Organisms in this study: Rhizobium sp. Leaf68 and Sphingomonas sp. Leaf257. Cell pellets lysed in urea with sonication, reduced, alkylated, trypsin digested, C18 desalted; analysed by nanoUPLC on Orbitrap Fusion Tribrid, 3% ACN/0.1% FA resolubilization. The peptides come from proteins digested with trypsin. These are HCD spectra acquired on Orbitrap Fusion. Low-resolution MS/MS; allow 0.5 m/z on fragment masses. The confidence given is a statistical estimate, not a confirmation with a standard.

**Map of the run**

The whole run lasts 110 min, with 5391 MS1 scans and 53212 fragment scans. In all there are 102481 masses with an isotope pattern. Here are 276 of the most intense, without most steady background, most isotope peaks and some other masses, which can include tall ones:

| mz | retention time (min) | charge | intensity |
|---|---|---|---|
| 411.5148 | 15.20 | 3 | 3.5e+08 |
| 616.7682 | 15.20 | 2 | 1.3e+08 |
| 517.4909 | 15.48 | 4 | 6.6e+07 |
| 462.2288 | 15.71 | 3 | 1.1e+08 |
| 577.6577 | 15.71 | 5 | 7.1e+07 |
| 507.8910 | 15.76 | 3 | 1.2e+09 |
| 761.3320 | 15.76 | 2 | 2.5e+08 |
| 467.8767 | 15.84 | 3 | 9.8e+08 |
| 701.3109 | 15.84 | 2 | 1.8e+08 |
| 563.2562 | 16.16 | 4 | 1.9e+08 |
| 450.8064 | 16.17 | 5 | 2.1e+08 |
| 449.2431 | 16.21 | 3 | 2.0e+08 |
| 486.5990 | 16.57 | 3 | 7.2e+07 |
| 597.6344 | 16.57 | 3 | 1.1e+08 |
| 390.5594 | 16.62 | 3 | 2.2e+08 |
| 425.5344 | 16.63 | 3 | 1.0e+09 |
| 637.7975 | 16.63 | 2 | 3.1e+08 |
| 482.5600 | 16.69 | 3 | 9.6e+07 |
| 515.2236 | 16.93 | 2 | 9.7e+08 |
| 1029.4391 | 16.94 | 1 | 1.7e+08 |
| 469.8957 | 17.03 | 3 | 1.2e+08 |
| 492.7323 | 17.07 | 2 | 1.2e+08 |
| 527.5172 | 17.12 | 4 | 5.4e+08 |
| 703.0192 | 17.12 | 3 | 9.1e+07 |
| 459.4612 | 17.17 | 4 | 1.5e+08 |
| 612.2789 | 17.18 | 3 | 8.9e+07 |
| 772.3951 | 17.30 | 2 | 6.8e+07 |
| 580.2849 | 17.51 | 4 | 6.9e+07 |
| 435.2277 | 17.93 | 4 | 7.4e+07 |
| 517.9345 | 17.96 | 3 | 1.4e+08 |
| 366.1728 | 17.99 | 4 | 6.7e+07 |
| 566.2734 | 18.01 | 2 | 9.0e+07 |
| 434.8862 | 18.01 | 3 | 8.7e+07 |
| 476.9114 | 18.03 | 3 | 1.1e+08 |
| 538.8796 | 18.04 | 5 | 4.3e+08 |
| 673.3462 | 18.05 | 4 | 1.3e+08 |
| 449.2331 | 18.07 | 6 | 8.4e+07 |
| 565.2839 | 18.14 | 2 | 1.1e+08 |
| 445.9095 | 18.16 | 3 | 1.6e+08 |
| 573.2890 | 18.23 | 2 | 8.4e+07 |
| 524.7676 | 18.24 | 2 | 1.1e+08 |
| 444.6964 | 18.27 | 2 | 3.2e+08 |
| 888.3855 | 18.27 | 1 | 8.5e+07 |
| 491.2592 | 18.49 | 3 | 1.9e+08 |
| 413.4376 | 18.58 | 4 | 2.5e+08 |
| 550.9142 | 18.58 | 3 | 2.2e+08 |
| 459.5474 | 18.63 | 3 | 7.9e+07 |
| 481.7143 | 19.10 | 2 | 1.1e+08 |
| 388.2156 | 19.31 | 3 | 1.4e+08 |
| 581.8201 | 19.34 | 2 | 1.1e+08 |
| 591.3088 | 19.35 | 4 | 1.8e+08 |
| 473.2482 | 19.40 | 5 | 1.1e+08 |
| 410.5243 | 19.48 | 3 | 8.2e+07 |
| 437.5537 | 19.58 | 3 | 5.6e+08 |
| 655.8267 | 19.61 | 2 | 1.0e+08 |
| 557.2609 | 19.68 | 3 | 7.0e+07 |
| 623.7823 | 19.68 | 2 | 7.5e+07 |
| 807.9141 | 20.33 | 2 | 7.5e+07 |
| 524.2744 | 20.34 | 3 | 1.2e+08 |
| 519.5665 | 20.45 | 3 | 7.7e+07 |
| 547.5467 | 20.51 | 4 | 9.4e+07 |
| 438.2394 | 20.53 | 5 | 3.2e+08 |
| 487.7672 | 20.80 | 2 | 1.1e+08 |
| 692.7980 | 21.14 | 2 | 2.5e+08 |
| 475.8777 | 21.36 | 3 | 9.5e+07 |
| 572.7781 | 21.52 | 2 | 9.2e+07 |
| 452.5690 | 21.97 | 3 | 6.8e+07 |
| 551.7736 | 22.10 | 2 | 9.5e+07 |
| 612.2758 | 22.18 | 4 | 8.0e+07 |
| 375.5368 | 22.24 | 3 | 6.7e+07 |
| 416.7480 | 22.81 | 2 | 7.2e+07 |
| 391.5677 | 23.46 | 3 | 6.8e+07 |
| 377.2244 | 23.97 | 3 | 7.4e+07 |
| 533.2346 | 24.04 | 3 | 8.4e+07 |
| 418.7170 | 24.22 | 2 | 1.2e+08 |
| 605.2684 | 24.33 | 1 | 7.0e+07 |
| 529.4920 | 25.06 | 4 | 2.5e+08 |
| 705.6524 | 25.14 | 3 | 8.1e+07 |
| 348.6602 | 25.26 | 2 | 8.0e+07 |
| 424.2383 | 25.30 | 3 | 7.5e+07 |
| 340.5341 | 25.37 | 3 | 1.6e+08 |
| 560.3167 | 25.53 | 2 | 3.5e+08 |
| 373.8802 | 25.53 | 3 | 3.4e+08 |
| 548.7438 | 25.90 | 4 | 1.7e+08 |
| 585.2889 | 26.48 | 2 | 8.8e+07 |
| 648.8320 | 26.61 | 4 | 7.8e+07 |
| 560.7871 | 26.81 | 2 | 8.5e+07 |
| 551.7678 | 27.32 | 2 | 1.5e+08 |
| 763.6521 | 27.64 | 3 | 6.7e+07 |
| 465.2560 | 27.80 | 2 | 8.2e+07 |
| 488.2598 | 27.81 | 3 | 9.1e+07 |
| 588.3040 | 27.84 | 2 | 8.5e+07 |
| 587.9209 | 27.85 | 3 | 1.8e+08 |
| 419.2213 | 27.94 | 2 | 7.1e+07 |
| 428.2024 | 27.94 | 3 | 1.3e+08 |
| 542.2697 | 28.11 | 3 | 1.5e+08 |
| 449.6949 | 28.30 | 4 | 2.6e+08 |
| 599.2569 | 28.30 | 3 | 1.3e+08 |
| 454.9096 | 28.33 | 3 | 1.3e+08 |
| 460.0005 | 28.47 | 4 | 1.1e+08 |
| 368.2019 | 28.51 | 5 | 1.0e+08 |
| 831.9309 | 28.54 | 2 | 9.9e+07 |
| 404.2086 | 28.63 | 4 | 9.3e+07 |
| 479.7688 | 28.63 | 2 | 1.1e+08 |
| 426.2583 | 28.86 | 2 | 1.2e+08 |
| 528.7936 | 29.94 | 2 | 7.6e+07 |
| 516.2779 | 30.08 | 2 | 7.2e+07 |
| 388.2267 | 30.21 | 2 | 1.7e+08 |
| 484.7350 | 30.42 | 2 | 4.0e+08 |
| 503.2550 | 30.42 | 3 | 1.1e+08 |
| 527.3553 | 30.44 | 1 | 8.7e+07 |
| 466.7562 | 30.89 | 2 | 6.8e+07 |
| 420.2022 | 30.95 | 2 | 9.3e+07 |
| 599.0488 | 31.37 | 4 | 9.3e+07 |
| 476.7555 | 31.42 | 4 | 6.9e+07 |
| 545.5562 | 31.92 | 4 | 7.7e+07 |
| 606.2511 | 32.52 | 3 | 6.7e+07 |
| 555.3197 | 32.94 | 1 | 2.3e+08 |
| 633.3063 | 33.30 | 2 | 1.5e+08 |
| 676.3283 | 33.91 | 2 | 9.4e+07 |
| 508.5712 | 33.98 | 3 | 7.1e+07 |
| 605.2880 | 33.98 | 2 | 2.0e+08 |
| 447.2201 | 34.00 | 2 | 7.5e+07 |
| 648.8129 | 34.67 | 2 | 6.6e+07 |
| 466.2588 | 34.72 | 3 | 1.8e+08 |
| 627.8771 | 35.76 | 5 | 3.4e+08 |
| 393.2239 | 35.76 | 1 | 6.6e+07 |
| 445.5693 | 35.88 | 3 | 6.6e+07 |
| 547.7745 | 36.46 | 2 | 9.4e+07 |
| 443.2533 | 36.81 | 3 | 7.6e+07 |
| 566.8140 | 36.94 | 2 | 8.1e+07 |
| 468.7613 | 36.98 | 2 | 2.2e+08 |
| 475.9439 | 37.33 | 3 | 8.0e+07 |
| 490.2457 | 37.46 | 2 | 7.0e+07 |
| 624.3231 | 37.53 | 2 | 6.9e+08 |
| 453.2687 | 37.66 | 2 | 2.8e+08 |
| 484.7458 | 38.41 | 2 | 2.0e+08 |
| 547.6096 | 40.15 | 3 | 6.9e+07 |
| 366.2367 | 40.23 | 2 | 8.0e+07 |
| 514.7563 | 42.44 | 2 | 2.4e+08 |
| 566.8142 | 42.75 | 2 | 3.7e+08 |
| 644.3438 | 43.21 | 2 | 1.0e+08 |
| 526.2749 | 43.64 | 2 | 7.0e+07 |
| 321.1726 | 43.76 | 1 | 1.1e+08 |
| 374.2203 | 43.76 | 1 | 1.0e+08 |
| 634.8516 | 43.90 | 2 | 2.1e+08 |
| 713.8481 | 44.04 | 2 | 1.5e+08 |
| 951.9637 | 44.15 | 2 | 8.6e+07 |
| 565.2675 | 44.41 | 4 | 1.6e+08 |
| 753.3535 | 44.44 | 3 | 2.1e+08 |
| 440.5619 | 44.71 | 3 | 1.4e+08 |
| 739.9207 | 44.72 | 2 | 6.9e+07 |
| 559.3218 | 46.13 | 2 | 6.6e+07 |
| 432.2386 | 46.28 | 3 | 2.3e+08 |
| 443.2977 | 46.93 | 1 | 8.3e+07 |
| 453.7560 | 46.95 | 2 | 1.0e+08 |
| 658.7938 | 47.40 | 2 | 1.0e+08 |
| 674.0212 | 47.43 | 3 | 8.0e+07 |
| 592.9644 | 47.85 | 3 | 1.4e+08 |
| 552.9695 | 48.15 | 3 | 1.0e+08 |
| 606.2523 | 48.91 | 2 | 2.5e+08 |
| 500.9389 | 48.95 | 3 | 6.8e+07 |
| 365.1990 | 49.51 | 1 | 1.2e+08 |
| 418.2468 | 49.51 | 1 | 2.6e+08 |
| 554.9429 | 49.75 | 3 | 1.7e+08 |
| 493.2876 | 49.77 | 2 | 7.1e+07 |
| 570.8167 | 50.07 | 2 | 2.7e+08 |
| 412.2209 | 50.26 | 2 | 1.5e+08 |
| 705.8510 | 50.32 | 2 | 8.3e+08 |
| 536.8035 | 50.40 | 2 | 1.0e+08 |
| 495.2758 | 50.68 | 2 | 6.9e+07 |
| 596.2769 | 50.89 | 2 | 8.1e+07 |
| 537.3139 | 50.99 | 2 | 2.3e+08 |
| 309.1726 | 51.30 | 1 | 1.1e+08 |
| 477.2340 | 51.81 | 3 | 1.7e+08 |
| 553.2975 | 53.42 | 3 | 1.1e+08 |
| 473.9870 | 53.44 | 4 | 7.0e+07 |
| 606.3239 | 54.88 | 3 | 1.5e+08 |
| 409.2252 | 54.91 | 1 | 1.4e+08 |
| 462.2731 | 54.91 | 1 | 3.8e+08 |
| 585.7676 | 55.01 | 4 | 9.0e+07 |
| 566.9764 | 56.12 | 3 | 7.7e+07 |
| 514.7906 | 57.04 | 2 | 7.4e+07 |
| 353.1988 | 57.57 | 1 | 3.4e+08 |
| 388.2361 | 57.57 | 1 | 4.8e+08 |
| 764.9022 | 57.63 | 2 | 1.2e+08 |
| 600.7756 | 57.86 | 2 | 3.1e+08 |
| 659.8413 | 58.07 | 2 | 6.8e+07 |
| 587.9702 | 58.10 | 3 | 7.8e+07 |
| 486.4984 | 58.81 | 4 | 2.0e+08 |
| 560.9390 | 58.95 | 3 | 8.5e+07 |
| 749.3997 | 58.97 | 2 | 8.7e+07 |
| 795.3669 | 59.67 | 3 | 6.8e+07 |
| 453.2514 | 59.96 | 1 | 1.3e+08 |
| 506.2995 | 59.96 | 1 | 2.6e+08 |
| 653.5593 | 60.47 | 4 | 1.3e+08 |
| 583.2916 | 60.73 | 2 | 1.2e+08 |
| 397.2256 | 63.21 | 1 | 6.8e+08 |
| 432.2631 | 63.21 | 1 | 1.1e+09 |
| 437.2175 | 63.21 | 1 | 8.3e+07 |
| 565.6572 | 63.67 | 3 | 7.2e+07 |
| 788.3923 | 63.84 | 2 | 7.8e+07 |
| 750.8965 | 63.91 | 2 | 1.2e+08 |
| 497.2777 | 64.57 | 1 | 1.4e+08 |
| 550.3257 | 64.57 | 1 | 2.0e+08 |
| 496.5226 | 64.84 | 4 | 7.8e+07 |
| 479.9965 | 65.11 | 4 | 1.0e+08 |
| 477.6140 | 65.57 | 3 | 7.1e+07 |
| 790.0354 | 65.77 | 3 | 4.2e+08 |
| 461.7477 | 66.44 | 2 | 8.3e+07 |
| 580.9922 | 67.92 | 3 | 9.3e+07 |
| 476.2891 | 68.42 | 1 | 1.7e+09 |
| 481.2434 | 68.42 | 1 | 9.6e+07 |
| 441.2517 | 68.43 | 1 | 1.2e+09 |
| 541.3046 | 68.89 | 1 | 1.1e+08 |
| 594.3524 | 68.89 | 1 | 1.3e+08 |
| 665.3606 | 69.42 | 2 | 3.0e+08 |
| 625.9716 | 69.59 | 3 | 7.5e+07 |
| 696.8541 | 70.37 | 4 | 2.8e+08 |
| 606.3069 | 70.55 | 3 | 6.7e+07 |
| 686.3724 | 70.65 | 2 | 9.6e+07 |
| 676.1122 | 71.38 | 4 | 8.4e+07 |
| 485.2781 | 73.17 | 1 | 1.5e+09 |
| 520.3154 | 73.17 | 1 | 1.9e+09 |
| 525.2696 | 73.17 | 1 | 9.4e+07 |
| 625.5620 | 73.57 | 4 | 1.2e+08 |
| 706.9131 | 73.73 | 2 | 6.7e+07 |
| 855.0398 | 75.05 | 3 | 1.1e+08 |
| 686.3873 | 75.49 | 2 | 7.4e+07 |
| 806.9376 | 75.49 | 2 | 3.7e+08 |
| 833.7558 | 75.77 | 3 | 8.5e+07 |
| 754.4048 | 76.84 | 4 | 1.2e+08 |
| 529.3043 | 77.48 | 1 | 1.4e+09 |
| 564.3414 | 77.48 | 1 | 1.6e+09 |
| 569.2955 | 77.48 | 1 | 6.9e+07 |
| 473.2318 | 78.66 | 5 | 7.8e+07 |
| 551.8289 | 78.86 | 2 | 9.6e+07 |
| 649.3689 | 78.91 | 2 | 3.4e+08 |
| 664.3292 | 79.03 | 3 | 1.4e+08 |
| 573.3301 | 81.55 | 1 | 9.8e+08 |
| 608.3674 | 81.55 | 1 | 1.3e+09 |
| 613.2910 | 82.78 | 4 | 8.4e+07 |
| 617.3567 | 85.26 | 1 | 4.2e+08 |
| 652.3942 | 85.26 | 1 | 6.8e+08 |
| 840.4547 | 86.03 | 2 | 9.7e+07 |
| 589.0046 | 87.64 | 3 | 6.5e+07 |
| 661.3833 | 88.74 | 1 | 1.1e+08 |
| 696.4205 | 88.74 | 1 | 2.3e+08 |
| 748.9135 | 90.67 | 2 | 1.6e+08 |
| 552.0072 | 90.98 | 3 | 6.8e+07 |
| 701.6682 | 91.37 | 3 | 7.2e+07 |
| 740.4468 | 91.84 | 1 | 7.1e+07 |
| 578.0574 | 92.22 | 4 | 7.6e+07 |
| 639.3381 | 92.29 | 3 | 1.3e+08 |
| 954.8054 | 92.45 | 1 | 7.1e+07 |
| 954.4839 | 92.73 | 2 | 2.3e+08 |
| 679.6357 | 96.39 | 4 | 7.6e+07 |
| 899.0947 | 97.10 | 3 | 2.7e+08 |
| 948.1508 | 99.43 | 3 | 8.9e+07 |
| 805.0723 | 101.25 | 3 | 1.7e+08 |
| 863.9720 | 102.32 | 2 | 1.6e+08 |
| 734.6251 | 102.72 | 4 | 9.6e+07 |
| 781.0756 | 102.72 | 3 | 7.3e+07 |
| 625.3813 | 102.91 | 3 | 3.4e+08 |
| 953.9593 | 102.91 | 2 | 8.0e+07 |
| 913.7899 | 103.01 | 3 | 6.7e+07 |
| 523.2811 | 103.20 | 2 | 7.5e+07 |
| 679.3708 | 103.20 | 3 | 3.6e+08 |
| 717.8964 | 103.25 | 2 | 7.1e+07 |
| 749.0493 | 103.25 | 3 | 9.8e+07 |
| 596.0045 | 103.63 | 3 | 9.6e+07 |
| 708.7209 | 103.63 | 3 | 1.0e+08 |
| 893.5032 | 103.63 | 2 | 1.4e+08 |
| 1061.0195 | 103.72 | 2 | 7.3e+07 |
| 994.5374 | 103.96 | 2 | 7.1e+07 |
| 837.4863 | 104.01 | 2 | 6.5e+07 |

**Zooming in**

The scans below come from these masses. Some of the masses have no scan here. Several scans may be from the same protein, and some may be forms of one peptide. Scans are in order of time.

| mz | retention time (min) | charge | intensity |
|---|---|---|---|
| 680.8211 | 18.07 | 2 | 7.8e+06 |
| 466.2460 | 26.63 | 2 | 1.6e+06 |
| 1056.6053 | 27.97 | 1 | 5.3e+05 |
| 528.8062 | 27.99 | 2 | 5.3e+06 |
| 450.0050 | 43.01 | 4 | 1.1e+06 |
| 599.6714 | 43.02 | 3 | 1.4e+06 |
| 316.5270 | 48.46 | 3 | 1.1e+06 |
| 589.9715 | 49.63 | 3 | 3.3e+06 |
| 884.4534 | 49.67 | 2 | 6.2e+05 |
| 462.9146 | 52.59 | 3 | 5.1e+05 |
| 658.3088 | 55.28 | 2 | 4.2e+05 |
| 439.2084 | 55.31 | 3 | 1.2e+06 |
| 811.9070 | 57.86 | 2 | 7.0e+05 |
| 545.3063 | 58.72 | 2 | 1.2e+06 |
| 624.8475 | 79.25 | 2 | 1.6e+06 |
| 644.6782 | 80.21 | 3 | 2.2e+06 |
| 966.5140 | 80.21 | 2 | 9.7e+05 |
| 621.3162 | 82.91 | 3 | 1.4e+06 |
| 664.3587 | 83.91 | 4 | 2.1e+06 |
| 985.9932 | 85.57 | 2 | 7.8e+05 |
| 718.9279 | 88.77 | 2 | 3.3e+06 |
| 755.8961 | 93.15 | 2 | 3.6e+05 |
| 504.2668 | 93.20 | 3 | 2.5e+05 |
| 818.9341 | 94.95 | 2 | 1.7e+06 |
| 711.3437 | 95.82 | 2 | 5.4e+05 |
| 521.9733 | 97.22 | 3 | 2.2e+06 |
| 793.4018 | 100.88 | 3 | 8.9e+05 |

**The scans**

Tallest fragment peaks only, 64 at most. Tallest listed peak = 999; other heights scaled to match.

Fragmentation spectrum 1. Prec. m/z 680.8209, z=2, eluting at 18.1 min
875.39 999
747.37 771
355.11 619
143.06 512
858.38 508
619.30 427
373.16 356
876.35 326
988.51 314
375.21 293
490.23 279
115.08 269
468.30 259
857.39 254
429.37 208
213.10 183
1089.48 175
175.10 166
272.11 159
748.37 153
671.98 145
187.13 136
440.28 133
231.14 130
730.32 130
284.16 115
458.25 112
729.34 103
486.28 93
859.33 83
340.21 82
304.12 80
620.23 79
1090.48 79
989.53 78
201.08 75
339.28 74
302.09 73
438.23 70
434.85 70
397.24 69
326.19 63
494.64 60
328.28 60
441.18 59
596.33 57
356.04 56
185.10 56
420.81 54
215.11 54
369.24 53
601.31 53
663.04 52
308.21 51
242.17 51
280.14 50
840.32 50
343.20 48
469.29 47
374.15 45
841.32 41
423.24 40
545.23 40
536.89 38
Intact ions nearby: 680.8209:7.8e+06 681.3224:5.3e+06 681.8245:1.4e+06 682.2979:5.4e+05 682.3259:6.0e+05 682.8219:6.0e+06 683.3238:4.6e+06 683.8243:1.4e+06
Assigned peaks: y1 at 175.10, y2 at 304.12, y3 at 375.21, y4 at 490.23, y5 at 619.30, y6 at 747.37, y7 at 875.39, y7++ at 438.23, y8 at 988.51, y9 at 1089.48, y9++ at 545.23, b2 at 143.06, b3 at 272.11, b4 at 373.16, b5 at 486.28, y6-H2O at 729.34, y6-NH3 at 730.32, y7-H2O at 857.39, y7-NH3 at 858.38, y7-H2O++ at 429.37, b4-H2O at 355.11, b5-H2O at 468.30, b6-H2O at 596.33, a2 at 115.08, a5 at 458.25, p-H2O++ at 671.98, b4-H2O isotope at 356.04, b5-H2O isotope at 469.29, y5 isotope at 620.23, y6 isotope at 748.37, y7-NH3 isotope at 859.33, y7 isotope at 876.35, y8 isotope at 989.53, y9 isotope at 1090.48
Hits:
- AAETIQQEDAER	high

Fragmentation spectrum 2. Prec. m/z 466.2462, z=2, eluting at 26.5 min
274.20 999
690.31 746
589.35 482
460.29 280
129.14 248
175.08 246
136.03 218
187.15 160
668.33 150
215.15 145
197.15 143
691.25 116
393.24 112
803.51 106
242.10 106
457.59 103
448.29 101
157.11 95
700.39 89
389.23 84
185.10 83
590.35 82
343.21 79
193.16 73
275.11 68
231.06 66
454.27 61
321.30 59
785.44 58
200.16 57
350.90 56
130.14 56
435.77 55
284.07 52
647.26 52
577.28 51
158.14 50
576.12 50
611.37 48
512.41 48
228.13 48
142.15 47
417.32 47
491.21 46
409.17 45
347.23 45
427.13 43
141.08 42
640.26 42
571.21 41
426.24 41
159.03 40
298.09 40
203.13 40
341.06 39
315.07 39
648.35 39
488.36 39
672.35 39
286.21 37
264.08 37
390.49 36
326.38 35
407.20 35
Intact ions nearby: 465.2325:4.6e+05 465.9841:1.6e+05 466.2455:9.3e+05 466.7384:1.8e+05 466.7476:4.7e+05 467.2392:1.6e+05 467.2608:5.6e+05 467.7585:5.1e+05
Assigned peaks: y1 at 175.08, y2 at 274.20, y3 at 389.23, y4 at 460.29, y5 at 589.35, y6 at 690.31, y7 at 803.51, b2 at 129.14, b3 at 242.10, b4 at 343.21, y1-H2O at 157.11, y5-H2O at 571.21, y6-H2O at 672.35, y7-H2O at 785.44, y7-H2O++ at 393.24, b5-H2O at 454.27, b7-H2O at 640.26, p-H2O++ at 457.59, y5 isotope at 590.35, y6 isotope at 691.25
Hits:
- GALTEADVR	high

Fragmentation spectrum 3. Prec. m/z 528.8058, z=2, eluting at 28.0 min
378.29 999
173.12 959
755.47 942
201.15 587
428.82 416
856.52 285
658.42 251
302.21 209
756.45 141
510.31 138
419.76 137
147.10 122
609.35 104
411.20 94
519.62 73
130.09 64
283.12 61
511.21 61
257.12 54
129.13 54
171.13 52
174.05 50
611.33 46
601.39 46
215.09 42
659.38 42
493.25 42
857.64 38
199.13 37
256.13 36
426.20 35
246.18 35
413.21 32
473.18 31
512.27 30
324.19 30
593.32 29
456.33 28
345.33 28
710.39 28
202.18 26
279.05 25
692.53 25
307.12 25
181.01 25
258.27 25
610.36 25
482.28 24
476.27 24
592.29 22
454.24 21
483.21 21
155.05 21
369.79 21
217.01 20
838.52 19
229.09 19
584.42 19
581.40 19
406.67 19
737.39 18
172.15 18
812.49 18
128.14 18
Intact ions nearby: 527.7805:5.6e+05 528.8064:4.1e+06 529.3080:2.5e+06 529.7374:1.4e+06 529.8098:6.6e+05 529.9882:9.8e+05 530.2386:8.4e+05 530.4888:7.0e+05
Assigned peaks: y1 at 147.10, y2 at 246.18, y3 at 345.33, y5 at 601.39, y6 at 658.42, y7 at 755.47, y7++ at 378.29, y8 at 856.52, y8++ at 428.82, b2 at 201.15, b3 at 302.21, y1-H2O at 129.13, y1-NH3 at 130.09, y8-H2O at 838.52, y8-H2O++ at 419.76, a2 at 173.12, y6 isotope at 659.38, y7 isotope at 756.45, y8 isotope at 857.64
Hits:
- SITPGQQVVK	high

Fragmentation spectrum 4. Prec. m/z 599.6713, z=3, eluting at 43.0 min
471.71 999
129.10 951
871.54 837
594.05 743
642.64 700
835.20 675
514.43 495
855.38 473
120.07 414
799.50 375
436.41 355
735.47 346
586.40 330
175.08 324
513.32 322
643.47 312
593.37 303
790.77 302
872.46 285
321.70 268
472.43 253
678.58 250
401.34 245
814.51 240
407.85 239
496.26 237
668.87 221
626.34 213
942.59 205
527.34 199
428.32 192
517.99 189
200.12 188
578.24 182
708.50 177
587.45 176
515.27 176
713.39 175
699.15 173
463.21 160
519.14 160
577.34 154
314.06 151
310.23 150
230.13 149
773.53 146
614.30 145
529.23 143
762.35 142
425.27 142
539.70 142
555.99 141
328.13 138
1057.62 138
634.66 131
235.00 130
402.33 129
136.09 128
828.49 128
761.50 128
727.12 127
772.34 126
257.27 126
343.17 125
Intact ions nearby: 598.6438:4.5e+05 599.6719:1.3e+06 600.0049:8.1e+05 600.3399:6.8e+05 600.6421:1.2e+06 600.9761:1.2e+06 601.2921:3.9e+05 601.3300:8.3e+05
Assigned peaks: y1 at 175.08, y3 at 401.34, y4 at 514.43, y7 at 814.51, y7++ at 407.85, y8 at 871.54, y8++ at 436.41, y9 at 942.59, y9++ at 471.71, y10 at 1057.62, y10++ at 529.23, y11++ at 586.40, y13++ at 678.58, y14++ at 735.47, y15++ at 799.50, y16++ at 835.20, b2 at 200.12, b3 at 328.13, b5 at 513.32, b5++ at 257.27, b6 at 626.34, b8 at 855.38, b8++ at 428.32, b12++ at 578.24, b14++ at 699.15, b3-H2O at 310.23, b4-NH3 at 425.27, b5-NH3 at 496.26, p-H2O+++ at 594.05, y4 isotope at 515.27, y8 isotope at 872.46
Hits:
- KAQNALNDAGGDKILLR	high

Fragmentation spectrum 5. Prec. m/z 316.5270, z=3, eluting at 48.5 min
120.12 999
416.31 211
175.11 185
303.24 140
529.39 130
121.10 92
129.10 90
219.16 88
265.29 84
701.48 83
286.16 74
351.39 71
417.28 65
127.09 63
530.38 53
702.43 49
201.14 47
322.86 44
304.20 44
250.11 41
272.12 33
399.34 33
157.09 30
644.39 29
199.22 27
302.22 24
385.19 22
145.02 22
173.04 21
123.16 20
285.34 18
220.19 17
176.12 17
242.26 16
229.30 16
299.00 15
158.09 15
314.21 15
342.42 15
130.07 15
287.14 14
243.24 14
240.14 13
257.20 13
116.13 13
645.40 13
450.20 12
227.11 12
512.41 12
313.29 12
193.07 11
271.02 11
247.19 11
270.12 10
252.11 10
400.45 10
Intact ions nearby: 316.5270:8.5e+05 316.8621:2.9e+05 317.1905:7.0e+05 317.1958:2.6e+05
Assigned peaks: y1 at 175.11, y2 at 303.24, y3 at 416.31, y4 at 529.39, y4++ at 265.29, y5 at 644.39, y5++ at 322.86, y6 at 701.48, y6++ at 351.39, b3 at 304.20, y1-H2O at 157.09, y3-NH3 at 399.34, b4-H2O++ at 201.14, a2 at 219.16, Imm-F at 120.12, y3-NH3 isotope at 400.45, y3 isotope at 417.28, y4 isotope at 530.38, y6 isotope at 702.43
Hits:
- FVGDLLKR	high

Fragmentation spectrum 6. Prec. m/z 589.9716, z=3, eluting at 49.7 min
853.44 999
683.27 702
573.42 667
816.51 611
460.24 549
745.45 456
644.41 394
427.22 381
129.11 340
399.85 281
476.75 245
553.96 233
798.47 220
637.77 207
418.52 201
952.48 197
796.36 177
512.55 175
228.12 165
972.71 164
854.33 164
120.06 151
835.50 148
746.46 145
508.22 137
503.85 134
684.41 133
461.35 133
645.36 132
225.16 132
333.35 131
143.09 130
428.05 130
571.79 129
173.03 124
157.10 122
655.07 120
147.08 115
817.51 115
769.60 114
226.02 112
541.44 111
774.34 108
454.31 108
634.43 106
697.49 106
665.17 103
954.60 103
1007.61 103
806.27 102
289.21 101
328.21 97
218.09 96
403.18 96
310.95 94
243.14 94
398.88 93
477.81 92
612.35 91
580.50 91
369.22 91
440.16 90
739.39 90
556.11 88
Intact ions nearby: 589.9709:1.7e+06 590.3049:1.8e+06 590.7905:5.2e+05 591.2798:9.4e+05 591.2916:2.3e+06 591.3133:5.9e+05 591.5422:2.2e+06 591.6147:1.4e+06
Assigned peaks: y1 at 147.08, y2 at 218.09, y3 at 289.21, y4 at 403.18, y5 at 460.24, y6 at 573.42, y7 at 644.41, y8 at 745.45, y9 at 816.51, y11 at 972.71, y14++ at 665.17, b2 at 225.16, b4 at 369.22, b5 at 440.16, b7 at 683.27, b8 at 796.36, b8++ at 398.88, b9 at 853.44, b9++ at 427.22, b10 at 952.48, b10++ at 476.75, b11++ at 512.55, b14++ at 655.07, y1-H2O at 129.11, b12-H2O++ at 553.96, y5 isotope at 461.35, y7 isotope at 645.36, b7 isotope at 684.41, y8 isotope at 746.46, y9 isotope at 817.51, b9 isotope at 854.33
Hits:
- SHGSANELGVATAIGNAAK	high

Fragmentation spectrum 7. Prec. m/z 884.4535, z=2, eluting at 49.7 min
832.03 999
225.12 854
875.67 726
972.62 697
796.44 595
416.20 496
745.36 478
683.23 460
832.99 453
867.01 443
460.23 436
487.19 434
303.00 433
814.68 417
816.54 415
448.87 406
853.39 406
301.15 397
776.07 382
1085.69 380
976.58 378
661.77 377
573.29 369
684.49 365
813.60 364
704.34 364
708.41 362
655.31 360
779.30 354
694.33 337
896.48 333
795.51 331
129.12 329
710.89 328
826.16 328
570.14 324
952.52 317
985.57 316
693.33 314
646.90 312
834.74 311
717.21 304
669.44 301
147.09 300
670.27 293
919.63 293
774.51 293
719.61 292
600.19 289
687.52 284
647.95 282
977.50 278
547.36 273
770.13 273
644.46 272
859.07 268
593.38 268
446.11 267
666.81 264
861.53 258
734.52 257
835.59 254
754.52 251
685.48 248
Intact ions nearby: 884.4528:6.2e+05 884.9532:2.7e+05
The same neutral mass as scan 6, in a different charge state and at about the same time. Recurring here: scan 6's b10, y1, y5, y6, y7, y8, y9 and y11.
Assigned peaks: y1 at 147.09, y5 at 460.23, y6 at 573.29, y7 at 644.46, y8 at 745.36, y9 at 816.54, y11 at 972.62, y12 at 1085.69, b2 at 225.12, b7 at 683.23, b8 at 796.44, b9 at 853.39, b10 at 952.52, y1-H2O at 129.12, b8-NH3 at 779.30, p-H2O++ at 875.67
Hits:
- SHGSANELGVATAIGNAAK	high

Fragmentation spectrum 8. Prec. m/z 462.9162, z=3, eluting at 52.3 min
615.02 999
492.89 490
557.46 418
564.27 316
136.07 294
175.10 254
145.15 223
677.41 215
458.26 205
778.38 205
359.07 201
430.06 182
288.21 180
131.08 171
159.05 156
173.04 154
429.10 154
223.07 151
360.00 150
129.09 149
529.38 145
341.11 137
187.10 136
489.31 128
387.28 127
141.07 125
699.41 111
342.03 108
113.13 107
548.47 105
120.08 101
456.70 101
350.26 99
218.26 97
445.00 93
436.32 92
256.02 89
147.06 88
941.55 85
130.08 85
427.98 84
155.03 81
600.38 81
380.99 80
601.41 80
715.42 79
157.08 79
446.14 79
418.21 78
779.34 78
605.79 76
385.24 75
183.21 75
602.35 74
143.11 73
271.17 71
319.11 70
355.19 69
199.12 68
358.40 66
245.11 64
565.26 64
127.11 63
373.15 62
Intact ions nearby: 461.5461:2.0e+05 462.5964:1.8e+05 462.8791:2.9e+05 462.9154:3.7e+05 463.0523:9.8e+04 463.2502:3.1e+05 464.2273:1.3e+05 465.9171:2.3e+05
Assigned peaks: y1 at 175.10, y2 at 288.21, y3 at 387.28, y4 at 458.26, y5 at 529.38, y6 at 600.38, y7 at 715.42, y7++ at 358.40, y8++ at 436.32, y9++ at 492.89, y10++ at 557.46, y11++ at 615.02, b2 at 159.05, y1-H2O at 157.08, y2-NH3 at 271.17, y10-H2O++ at 548.47, y11-H2O++ at 605.79, b2-H2O at 141.07, a2 at 131.08
Hits:
- GTDEIRDAAAVLR	high

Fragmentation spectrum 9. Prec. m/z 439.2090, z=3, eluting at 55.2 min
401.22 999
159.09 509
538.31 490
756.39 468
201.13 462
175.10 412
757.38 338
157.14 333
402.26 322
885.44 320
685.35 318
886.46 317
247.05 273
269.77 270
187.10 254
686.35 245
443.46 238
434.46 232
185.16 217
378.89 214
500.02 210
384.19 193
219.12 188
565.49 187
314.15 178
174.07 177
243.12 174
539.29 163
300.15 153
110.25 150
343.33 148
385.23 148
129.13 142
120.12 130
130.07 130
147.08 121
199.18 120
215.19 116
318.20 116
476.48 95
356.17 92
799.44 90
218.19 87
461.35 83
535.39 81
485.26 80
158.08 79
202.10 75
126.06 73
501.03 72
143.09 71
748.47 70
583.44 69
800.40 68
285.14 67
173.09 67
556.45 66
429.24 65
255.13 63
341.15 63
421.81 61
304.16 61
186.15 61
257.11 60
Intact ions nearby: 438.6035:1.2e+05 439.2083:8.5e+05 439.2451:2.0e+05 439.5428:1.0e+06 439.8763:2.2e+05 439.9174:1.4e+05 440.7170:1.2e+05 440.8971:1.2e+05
Assigned peaks: y1 at 175.10, y2 at 304.16, y3 at 401.22, y3++ at 201.13, y4 at 538.31, y4++ at 269.77, y5 at 685.35, y5++ at 343.33, y6 at 756.39, y6++ at 378.89, y7 at 885.44, y7++ at 443.46, y8++ at 500.02, y9++ at 535.39, b2 at 247.05, b3 at 318.20, y1-H2O at 157.14, y3-NH3 at 384.19, b3-H2O at 300.15, a2 at 219.12, Imm-F at 120.12, y3 isotope at 402.26, y4 isotope at 539.29
Hits:
- MDALEAFHPER	high

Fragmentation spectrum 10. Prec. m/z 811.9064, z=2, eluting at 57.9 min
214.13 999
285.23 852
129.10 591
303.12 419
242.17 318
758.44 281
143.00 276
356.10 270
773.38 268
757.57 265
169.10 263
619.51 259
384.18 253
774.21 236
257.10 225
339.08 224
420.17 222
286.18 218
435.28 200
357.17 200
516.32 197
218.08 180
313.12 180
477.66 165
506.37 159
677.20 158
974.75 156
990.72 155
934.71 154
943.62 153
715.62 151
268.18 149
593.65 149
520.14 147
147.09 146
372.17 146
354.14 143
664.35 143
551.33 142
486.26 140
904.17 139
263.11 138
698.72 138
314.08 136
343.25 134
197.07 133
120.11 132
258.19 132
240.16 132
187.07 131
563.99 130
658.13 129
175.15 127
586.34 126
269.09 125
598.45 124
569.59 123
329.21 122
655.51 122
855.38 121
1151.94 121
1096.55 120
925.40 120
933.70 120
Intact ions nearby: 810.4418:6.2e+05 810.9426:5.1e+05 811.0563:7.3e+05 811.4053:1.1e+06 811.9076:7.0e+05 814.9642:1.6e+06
Assigned peaks: y1 at 147.09, y2 at 218.08, y4 at 420.17, y5 at 551.33, y6 at 664.35, b2 at 143.00, b3 at 214.13, b4 at 285.23, b5 at 384.18, y1-H2O at 129.10, a4 at 257.10, a5 at 356.10
Hits:
- AAAAVSSGNTGALMAMAK isolated at M+1	high

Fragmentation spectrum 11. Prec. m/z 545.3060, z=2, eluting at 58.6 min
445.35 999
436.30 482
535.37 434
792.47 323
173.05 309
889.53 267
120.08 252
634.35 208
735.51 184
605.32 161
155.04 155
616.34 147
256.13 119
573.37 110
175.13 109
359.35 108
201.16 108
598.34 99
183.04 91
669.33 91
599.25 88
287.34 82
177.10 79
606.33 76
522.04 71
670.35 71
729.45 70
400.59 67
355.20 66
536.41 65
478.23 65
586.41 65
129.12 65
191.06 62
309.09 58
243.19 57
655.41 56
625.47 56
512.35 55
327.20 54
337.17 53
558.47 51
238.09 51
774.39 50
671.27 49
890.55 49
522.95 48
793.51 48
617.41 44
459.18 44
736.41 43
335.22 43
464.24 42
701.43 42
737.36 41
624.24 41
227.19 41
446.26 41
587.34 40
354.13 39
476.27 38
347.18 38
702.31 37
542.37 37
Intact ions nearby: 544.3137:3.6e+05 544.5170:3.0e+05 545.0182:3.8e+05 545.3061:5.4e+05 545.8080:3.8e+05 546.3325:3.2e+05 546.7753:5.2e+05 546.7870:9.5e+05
Assigned peaks: y1 at 175.13, y4 at 478.23, y5 at 535.37, y6 at 634.35, y7 at 735.51, y8 at 792.47, y9 at 889.53, y9++ at 445.35, b2 at 201.16, b4 at 355.20, b8 at 669.33, y2-H2O at 256.13, y6-H2O at 616.34, y7-H2O++ at 359.35, y8-H2O at 774.39, y9-H2O++ at 436.30, b2-H2O at 183.04, b4-H2O at 337.17, a2 at 173.05, a4 at 327.20, Imm-F at 120.08, y7 isotope at 736.41, y8 isotope at 793.51, y9 isotope at 890.55
Hits:
- SIPGTVGGFVR	high

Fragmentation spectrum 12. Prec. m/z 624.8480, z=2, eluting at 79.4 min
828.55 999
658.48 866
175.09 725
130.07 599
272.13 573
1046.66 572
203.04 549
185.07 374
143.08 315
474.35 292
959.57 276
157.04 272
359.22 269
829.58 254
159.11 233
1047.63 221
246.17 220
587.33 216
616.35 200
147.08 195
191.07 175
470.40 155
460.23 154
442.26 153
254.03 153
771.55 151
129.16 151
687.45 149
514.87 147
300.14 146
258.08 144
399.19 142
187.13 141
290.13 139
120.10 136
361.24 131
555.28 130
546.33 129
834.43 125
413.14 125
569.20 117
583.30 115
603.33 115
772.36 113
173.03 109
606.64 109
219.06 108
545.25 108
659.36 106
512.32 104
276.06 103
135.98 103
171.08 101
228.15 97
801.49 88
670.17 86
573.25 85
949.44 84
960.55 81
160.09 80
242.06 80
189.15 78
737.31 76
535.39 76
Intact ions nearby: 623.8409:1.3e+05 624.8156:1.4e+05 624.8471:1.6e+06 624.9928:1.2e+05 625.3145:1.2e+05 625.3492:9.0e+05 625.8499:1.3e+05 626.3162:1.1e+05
Assigned peaks: y1 at 147.08, y2 at 246.17, y3 at 359.22, y4 at 474.35, y5 at 587.33, y6 at 658.48, y7 at 771.55, y8 at 828.55, y9 at 959.57, y10 at 1046.66, b2 at 203.04, b3 at 290.13, y1-H2O at 129.16, y1-NH3 at 130.07, y2-H2O at 228.15, b2-H2O at 185.07, b3-H2O at 272.13, b5-H2O at 460.23, b6-H2O at 573.25, a2 at 175.09, y6 isotope at 659.36, y8 isotope at 829.58, y9 isotope at 960.55, y10 isotope at 1047.63
Hits:
- TTSMGIAIDLVK	high

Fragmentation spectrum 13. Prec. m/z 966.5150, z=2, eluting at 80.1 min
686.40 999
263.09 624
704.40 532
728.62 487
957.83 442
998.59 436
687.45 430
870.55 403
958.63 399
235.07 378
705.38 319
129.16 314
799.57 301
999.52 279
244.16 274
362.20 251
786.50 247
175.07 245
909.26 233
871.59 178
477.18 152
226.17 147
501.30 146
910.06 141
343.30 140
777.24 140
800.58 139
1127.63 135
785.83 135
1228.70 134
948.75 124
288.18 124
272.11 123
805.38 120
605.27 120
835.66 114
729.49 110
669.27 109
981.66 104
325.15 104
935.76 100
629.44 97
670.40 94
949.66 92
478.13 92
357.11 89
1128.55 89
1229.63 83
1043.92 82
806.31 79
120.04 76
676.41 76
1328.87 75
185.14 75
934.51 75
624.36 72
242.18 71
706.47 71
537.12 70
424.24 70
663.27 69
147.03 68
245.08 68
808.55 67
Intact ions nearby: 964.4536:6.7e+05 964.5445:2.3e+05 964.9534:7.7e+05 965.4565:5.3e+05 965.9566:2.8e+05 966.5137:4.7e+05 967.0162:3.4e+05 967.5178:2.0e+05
Assigned peaks: y1 at 175.07, y2 at 288.18, y4 at 501.30, y5 at 629.44, y6 at 686.40, y7 at 799.57, y8 at 870.55, y9 at 998.59, y10 at 1127.63, y11 at 1228.70, y13++ at 728.62, y15++ at 835.66, y16++ at 909.26, b2 at 263.09, b3 at 362.20, b4 at 477.18, b5 at 605.27, b6 at 704.40, b7 at 805.38, b8 at 934.51, y9-NH3 at 981.66, a2 at 235.07, a6 at 676.41, p-H2O++ at 957.83, Imm-F at 120.04, y6 isotope at 687.45, b6 isotope at 705.38, y7 isotope at 800.58, b7 isotope at 806.31, y8 isotope at 871.59, y9 isotope at 999.52, y10 isotope at 1128.55
Hits:
- DFVDKVTEQAIGQNVLR	high

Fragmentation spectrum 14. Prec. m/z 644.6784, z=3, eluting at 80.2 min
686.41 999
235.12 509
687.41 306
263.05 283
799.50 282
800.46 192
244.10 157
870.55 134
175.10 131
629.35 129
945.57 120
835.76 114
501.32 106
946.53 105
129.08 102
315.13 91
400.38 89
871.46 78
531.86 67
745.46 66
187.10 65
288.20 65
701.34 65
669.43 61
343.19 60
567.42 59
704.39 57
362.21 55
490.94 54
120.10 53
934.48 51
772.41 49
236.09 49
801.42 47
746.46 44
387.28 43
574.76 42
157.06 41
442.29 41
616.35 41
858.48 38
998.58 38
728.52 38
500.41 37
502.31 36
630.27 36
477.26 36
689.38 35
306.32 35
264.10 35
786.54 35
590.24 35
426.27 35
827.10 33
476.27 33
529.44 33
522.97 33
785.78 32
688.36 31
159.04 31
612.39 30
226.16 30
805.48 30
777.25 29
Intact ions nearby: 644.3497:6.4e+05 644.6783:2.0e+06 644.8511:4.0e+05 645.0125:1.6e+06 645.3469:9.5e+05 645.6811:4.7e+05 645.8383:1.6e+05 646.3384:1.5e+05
Same neutral mass as scan 13, in a different charge state and at about the same time. Recurring here: that scan's y4, y5, y6, y7, y8, y9, y13++ and y15++.
Assigned peaks: y1 at 175.10, y2 at 288.20, y3 at 387.28, y4 at 501.32, y5 at 629.35, y5++ at 315.13, y6 at 686.41, y7 at 799.50, y7++ at 400.38, y8 at 870.55, y9 at 998.58, y13++ at 728.52, y15++ at 835.76, b2 at 263.05, b3 at 362.21, b4 at 477.26, b6 at 704.39, b7 at 805.48, b8 at 934.48, b9++ at 531.86, b10++ at 567.42, y1-H2O at 157.06, y5-NH3 at 612.39, a2 at 235.12, Imm-F at 120.10, y4 isotope at 502.31, y5 isotope at 630.27, y6 isotope at 687.41, y8 isotope at 871.46
Hits:
- DFVDKVTEQAIGQNVLR	high

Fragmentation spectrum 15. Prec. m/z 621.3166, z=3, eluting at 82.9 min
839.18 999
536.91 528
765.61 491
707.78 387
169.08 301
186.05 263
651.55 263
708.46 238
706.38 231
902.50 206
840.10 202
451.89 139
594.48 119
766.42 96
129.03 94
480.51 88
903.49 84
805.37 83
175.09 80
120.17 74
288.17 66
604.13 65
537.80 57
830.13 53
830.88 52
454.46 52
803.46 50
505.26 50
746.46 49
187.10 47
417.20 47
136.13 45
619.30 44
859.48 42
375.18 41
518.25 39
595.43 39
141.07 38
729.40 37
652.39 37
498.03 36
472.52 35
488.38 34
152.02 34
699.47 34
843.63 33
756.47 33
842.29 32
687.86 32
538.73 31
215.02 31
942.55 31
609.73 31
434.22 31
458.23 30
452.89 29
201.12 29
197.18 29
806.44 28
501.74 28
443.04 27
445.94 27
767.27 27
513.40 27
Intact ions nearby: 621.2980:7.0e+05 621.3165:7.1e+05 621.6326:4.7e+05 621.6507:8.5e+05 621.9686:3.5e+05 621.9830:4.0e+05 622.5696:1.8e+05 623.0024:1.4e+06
Assigned peaks: y1 at 175.09, y3 at 434.22, y4 at 505.26, y6 at 746.46, y7 at 803.46, y8++ at 480.51, y9++ at 536.91, y10++ at 594.48, y11++ at 651.55, y12++ at 707.78, y13++ at 765.61, y14++ at 839.18, b2 at 186.05, y2-H2O at 288.17, y3-NH3 at 417.20, y6-NH3 at 729.40, b2-NH3 at 169.08, Imm-F at 120.17
Hits:
- GQFDLNDLRGQLAQMR	high

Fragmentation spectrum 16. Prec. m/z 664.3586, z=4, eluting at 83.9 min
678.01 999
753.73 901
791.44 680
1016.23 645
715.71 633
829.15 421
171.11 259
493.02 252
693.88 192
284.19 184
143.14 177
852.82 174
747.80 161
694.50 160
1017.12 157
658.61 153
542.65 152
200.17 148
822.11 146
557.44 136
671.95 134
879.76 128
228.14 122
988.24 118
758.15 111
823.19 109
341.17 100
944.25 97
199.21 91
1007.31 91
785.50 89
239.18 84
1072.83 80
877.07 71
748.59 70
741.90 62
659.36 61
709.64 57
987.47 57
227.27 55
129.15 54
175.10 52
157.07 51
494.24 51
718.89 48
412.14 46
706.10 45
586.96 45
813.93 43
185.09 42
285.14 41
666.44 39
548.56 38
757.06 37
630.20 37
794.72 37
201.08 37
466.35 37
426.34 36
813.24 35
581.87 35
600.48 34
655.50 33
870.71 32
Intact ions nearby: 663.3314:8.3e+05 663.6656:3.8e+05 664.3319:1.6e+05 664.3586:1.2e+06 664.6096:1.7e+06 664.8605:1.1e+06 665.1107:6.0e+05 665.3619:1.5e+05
Compared with scan 8, this peptide measures about 1267.68 Da heavier. The peaks in common include that scan's y1, y6, y9++ and y10++.
Assigned peaks: y1 at 175.10, y6 at 600.48, y9++ at 493.02, y10++ at 557.44, y13++ at 693.88, y14++ at 758.15, y15++ at 822.11, y16++ at 879.76, y17++ at 944.25, y18++ at 987.47, y19++ at 1016.23, y19+++ at 678.01, y20++ at 1072.83, y21+++ at 753.73, y22+++ at 791.44, y23+++ at 829.15, y24+++ at 852.82, b2 at 171.11, b3 at 284.19, b4++ at 199.21, y1-H2O at 157.07, a2 at 143.14, y20+++ or y7 at 715.71
Hits:
- VALLNIGSEDQKGTDEIRDAAAVLR	high

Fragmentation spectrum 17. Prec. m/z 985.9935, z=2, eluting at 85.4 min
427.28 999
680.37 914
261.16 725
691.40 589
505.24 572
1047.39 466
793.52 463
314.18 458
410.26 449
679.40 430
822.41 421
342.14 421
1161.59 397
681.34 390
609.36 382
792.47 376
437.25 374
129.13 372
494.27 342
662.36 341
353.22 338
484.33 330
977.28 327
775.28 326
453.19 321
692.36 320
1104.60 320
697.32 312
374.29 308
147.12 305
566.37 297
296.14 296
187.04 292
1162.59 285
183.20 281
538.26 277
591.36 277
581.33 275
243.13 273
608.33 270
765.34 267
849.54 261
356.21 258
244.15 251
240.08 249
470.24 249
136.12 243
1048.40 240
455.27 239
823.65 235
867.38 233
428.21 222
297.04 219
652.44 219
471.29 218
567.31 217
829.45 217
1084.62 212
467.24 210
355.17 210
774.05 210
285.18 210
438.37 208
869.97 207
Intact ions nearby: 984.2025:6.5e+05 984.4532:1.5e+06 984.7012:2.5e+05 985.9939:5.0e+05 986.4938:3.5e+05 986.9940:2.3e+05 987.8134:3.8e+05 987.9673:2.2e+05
Assigned peaks: y1 at 147.12, y2 at 261.16, y3 at 374.29, y4 at 505.24, y6 at 691.40, y7 at 822.41, y9 at 1047.39, y10 at 1104.60, y11 at 1161.59, y11++ at 581.33, b4 at 285.18, b5 at 342.14, b6 at 455.27, b9 at 697.32, b11 at 867.38, y1-H2O at 129.13, y2-H2O at 243.13, y3-H2O at 356.21, b6-H2O at 437.25, b7-H2O at 494.27, b8-H2O at 608.33, b9-H2O at 679.40, b9-NH3 at 680.37, b10-H2O at 792.47, b11-H2O at 849.54, a5 at 314.18, a6 at 427.28, a7 at 484.33, p-H2O++ at 977.28, b9-NH3 isotope at 681.34, y6 isotope at 692.36, y9 isotope at 1048.40, y11 isotope at 1162.59
Hits:
- GGLGGLGNALGGPQMGEMLNK	high

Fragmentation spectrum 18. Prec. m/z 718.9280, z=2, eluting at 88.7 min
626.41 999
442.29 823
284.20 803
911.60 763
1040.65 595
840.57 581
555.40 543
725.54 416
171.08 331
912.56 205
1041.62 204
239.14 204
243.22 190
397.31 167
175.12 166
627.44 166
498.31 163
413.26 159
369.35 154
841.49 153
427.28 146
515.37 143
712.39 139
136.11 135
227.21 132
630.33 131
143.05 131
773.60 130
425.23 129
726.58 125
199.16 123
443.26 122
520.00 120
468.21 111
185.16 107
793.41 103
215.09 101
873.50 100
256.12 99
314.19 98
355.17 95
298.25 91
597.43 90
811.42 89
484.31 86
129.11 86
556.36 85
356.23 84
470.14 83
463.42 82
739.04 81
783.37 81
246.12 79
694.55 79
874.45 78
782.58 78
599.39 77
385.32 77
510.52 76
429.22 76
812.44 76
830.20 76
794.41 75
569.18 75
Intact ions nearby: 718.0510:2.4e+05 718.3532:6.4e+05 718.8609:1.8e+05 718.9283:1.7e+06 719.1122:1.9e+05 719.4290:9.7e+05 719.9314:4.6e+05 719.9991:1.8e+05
Assigned peaks: y1 at 175.12, y2 at 246.12, y4 at 442.29, y5 at 555.40, y6 at 626.41, y7 at 725.54, y8 at 840.57, y9 at 911.60, y10 at 1040.65, b2 at 171.08, b3 at 284.20, b4 at 397.31, b6 at 597.43, b7 at 712.39, b8 at 811.42, y4-NH3 at 425.23, b7-H2O at 694.55, b8-H2O at 793.41, a2 at 143.05, a4 at 369.35, a5 at 498.31, y4 isotope at 443.26, y5 isotope at 556.36, y6 isotope at 627.44, y7 isotope at 726.58, y8 isotope at 841.49, y9 isotope at 912.56, y10 isotope at 1041.62
Hits:
- VALLEADVALPVAR	high

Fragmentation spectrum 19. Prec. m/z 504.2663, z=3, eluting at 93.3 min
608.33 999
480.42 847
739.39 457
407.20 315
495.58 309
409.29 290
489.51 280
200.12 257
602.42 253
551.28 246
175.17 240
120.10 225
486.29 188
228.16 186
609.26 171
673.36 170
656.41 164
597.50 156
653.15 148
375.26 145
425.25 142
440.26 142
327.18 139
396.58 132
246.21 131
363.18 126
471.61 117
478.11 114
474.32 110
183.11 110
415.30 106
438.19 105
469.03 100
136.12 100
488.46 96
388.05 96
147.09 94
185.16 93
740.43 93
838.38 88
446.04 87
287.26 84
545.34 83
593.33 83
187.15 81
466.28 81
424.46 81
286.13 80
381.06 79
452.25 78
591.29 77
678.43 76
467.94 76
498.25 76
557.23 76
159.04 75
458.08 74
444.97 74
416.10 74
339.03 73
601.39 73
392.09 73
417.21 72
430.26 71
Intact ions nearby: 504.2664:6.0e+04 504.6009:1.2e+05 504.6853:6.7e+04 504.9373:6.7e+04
Assigned peaks: y1 at 175.17, y2 at 246.21, y3 at 409.29, y4 at 480.42, y5 at 551.28, y6 at 608.33, y7 at 739.39, y8 at 838.38, b3 at 327.18, b5 at 602.42, b6 at 673.36, b8++ at 452.25, y6-NH3 at 591.29, b6-NH3 at 656.41, a2 at 200.12, b2 or y2-H2O at 228.16, p-H2O+++ at 498.25, Imm-F at 120.10, Imm-Y at 136.12, y6 isotope at 609.26, y7 isotope at 740.43
Hits:
- NLVQFAVMGAAYAR	high

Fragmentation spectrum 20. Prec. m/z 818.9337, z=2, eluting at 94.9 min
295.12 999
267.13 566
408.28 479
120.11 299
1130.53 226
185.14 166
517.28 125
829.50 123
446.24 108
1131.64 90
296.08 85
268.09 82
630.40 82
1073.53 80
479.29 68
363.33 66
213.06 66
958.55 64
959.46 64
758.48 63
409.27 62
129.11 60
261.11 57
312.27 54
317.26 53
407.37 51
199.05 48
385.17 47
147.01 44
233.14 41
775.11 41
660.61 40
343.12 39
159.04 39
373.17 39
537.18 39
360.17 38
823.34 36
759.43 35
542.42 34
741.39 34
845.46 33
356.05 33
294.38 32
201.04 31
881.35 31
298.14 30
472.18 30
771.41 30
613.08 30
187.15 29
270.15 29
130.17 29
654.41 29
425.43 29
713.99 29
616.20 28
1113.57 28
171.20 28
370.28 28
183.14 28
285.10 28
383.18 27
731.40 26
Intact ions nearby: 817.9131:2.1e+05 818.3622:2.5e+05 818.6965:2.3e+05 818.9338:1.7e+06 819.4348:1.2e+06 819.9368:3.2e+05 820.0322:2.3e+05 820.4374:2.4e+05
Assigned peaks: y1 at 147.01, y3 at 317.26, y4 at 446.24, y5 at 517.28, y6 at 630.40, y7 at 758.48, y8 at 829.50, y9 at 958.55, y10 at 1073.53, y11 at 1130.53, b2 at 295.12, b3 at 408.28, y1-H2O at 129.11, y7-NH3 at 741.39, y11-NH3 at 1113.57, a2 at 267.13, a4 at 479.29, b3 isotope at 409.27, y7 isotope at 759.43, y11 isotope at 1131.64
Hits:
- FFLVGDEAQIAEGLK	high

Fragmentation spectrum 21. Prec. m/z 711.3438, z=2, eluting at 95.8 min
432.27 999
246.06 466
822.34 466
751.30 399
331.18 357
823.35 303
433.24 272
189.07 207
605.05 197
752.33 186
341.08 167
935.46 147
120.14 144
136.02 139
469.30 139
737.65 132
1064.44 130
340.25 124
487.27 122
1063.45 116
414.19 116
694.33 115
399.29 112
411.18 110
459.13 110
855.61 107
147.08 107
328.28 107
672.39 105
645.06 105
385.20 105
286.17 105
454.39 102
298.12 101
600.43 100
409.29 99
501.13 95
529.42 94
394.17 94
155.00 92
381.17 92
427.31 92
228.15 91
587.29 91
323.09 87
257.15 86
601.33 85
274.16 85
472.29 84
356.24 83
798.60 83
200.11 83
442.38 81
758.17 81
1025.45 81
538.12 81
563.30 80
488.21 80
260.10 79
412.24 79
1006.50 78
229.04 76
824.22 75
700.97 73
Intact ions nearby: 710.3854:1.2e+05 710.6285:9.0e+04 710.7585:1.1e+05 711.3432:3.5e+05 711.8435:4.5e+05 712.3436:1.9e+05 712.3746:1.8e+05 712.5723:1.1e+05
Assigned peaks: y1 at 147.08, y4 at 432.27, y5 at 563.30, y6 at 694.33, y7 at 751.30, y8 at 822.34, y9 at 935.46, y10 at 1006.50, y11 at 1063.45, b2 at 189.07, b3 at 246.06, b6 at 487.27, b7 at 600.43, y2-H2O at 260.10, y4-H2O at 414.19, b3-H2O at 228.15, b4-H2O at 341.08, b6-H2O at 469.30, a4 at 331.18, y4 isotope at 433.24, y7 isotope at 752.33, y8 isotope at 823.35
Hits:
- MGGLGALAGMMPGMK	high

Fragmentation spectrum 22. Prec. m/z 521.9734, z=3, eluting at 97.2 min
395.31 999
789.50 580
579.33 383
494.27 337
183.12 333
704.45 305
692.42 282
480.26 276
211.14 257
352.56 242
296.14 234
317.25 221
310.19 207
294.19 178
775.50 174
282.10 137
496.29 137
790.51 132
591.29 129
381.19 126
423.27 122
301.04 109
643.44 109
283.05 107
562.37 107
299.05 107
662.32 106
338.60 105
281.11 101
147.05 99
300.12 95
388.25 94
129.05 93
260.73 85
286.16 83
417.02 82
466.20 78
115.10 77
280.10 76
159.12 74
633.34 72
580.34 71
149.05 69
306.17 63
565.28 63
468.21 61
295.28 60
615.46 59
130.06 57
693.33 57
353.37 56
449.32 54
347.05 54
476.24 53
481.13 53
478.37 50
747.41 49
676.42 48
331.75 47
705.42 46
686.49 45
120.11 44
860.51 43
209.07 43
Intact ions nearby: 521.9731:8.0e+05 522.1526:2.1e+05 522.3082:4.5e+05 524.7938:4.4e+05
Assigned peaks: y1 at 147.05, y2 at 294.19, y3 at 480.26, y4 at 579.33, y5 at 692.42, y6 at 789.50, y6++ at 395.31, y7 at 860.51, b4 at 423.27, b5 at 494.27, b6 at 591.29, b6++ at 296.14, b7 at 704.45, b8 at 775.50, b8++ at 388.25, y1-H2O at 129.05, b5-H2O at 476.24, b7-H2O at 686.49, Imm-F at 120.11, Imm-W at 159.12, y3 isotope at 481.13, y4 isotope at 580.34, y5 isotope at 693.33, b7 isotope at 705.42, y6 isotope at 790.51
Hits:
- LTHAAPLAPLVWFK	high

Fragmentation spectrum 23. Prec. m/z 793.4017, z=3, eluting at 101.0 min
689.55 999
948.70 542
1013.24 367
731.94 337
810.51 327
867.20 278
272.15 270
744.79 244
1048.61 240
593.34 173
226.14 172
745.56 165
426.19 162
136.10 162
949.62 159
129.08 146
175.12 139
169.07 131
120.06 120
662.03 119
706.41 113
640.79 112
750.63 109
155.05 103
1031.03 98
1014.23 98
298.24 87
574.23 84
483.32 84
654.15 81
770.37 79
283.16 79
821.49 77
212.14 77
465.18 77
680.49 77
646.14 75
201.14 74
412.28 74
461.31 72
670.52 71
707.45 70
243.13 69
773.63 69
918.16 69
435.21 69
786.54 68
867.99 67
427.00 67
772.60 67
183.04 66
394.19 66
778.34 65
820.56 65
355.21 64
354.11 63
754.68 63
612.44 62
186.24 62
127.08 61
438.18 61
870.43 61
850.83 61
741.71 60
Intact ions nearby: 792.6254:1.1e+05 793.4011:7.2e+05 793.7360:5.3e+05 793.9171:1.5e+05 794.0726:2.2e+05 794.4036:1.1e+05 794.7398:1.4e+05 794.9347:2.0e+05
Assigned peaks: y1 at 175.12, y3 at 435.21, y5 at 593.34, y6 at 706.41, y7 at 821.49, y11++ at 640.79, y12++ at 689.55, y14++ at 810.51, y15++ at 867.20, y16++ at 948.70, y17++ at 1013.24, y18++ at 1048.61, y19+++ at 731.94, b2 at 129.08, b3 at 186.24, b4 at 283.16, b5 at 354.11, b6 at 483.32, b7 at 646.14, b6-H2O at 465.18, Imm-F at 120.06, Imm-Y at 136.10
Hits:
- AGGPAEYLLEPKDTDDLSAFLR	high

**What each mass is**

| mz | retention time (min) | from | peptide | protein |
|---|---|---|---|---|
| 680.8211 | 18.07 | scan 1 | AAETIQQEDAER | ffh |
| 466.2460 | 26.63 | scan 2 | GALTEADVR | ffh |
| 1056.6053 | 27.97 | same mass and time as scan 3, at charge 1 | SITPGQQVVK | ffh |
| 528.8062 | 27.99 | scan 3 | SITPGQQVVK | ffh |
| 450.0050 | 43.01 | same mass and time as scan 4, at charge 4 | KAQNALNDAGGDKILLR | ffh |
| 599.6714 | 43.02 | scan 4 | KAQNALNDAGGDKILLR | ffh |
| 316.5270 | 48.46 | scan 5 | FVGDLLKR | plsX |
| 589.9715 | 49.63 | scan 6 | SHGSANELGVATAIGNAAK | plsX |
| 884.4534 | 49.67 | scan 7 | SHGSANELGVATAIGNAAK | plsX |
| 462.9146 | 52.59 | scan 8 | GTDEIRDAAAVLR | plsX |
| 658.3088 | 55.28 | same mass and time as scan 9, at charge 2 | MDALEAFHPER | ffh |
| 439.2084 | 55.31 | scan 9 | MDALEAFHPER | ffh |
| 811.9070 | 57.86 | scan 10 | AAAAVSSGNTGALMAMAK isolated at M+1 | plsX |
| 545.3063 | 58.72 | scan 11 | SIPGTVGGFVR | murB |
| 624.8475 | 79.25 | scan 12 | TTSMGIAIDLVK | plsX |
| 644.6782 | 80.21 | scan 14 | DFVDKVTEQAIGQNVLR | ffh |
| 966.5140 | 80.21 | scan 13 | DFVDKVTEQAIGQNVLR | ffh |
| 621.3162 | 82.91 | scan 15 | GQFDLNDLRGQLAQMR | ffh |
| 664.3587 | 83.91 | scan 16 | VALLNIGSEDQKGTDEIRDAAAVLR | plsX |
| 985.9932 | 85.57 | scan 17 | GGLGGLGNALGGPQMGEMLNK | ffh |
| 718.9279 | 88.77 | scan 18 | VALLEADVALPVAR | ffh |
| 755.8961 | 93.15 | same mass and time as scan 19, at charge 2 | NLVQFAVMGAAYAR | plsX |
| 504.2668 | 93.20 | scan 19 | NLVQFAVMGAAYAR | plsX |
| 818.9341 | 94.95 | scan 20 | FFLVGDEAQIAEGLK | plsX |
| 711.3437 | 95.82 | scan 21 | MGGLGALAGMMPGMK | ffh |
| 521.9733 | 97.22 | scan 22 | LTHAAPLAPLVWFK | murB |
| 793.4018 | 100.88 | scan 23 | AGGPAEYLLEPKDTDDLSAFLR | murB |

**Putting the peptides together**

- Scans 1, 2, 3, 4, 9, 13, 14, 15, 17, 18 and 21: 10 peptides of Signal recognition particle protein (ffh, A0A147I0Y1, Sphingomonas sanguinis). These scans cover residues 20-28, 36-76, 283-293, 311-322, 330-345, 347-378 and 449-469 of its 507 residues.
- Scans 5, 6, 7, 8, 10, 12, 16, 19 and 20: 8 peptides of Phosphate acyltransferase (plsX, A0ABU5LQW8, Sphingomonas sanguinis). These scans cover residues 37-51, 84-95, 99-116, 157-170, 180-204, 250-257 and 303-321 of its 342 residues.
- Scans 11, 22 and 23: 3 peptides of UDP-N-acetylenolpyruvoylglucosamine reductase (murB, A0A7Y7QTW9, Sphingomonas sanguinis). These scans cover residues 10-45 and 119-129 of its 295 residues.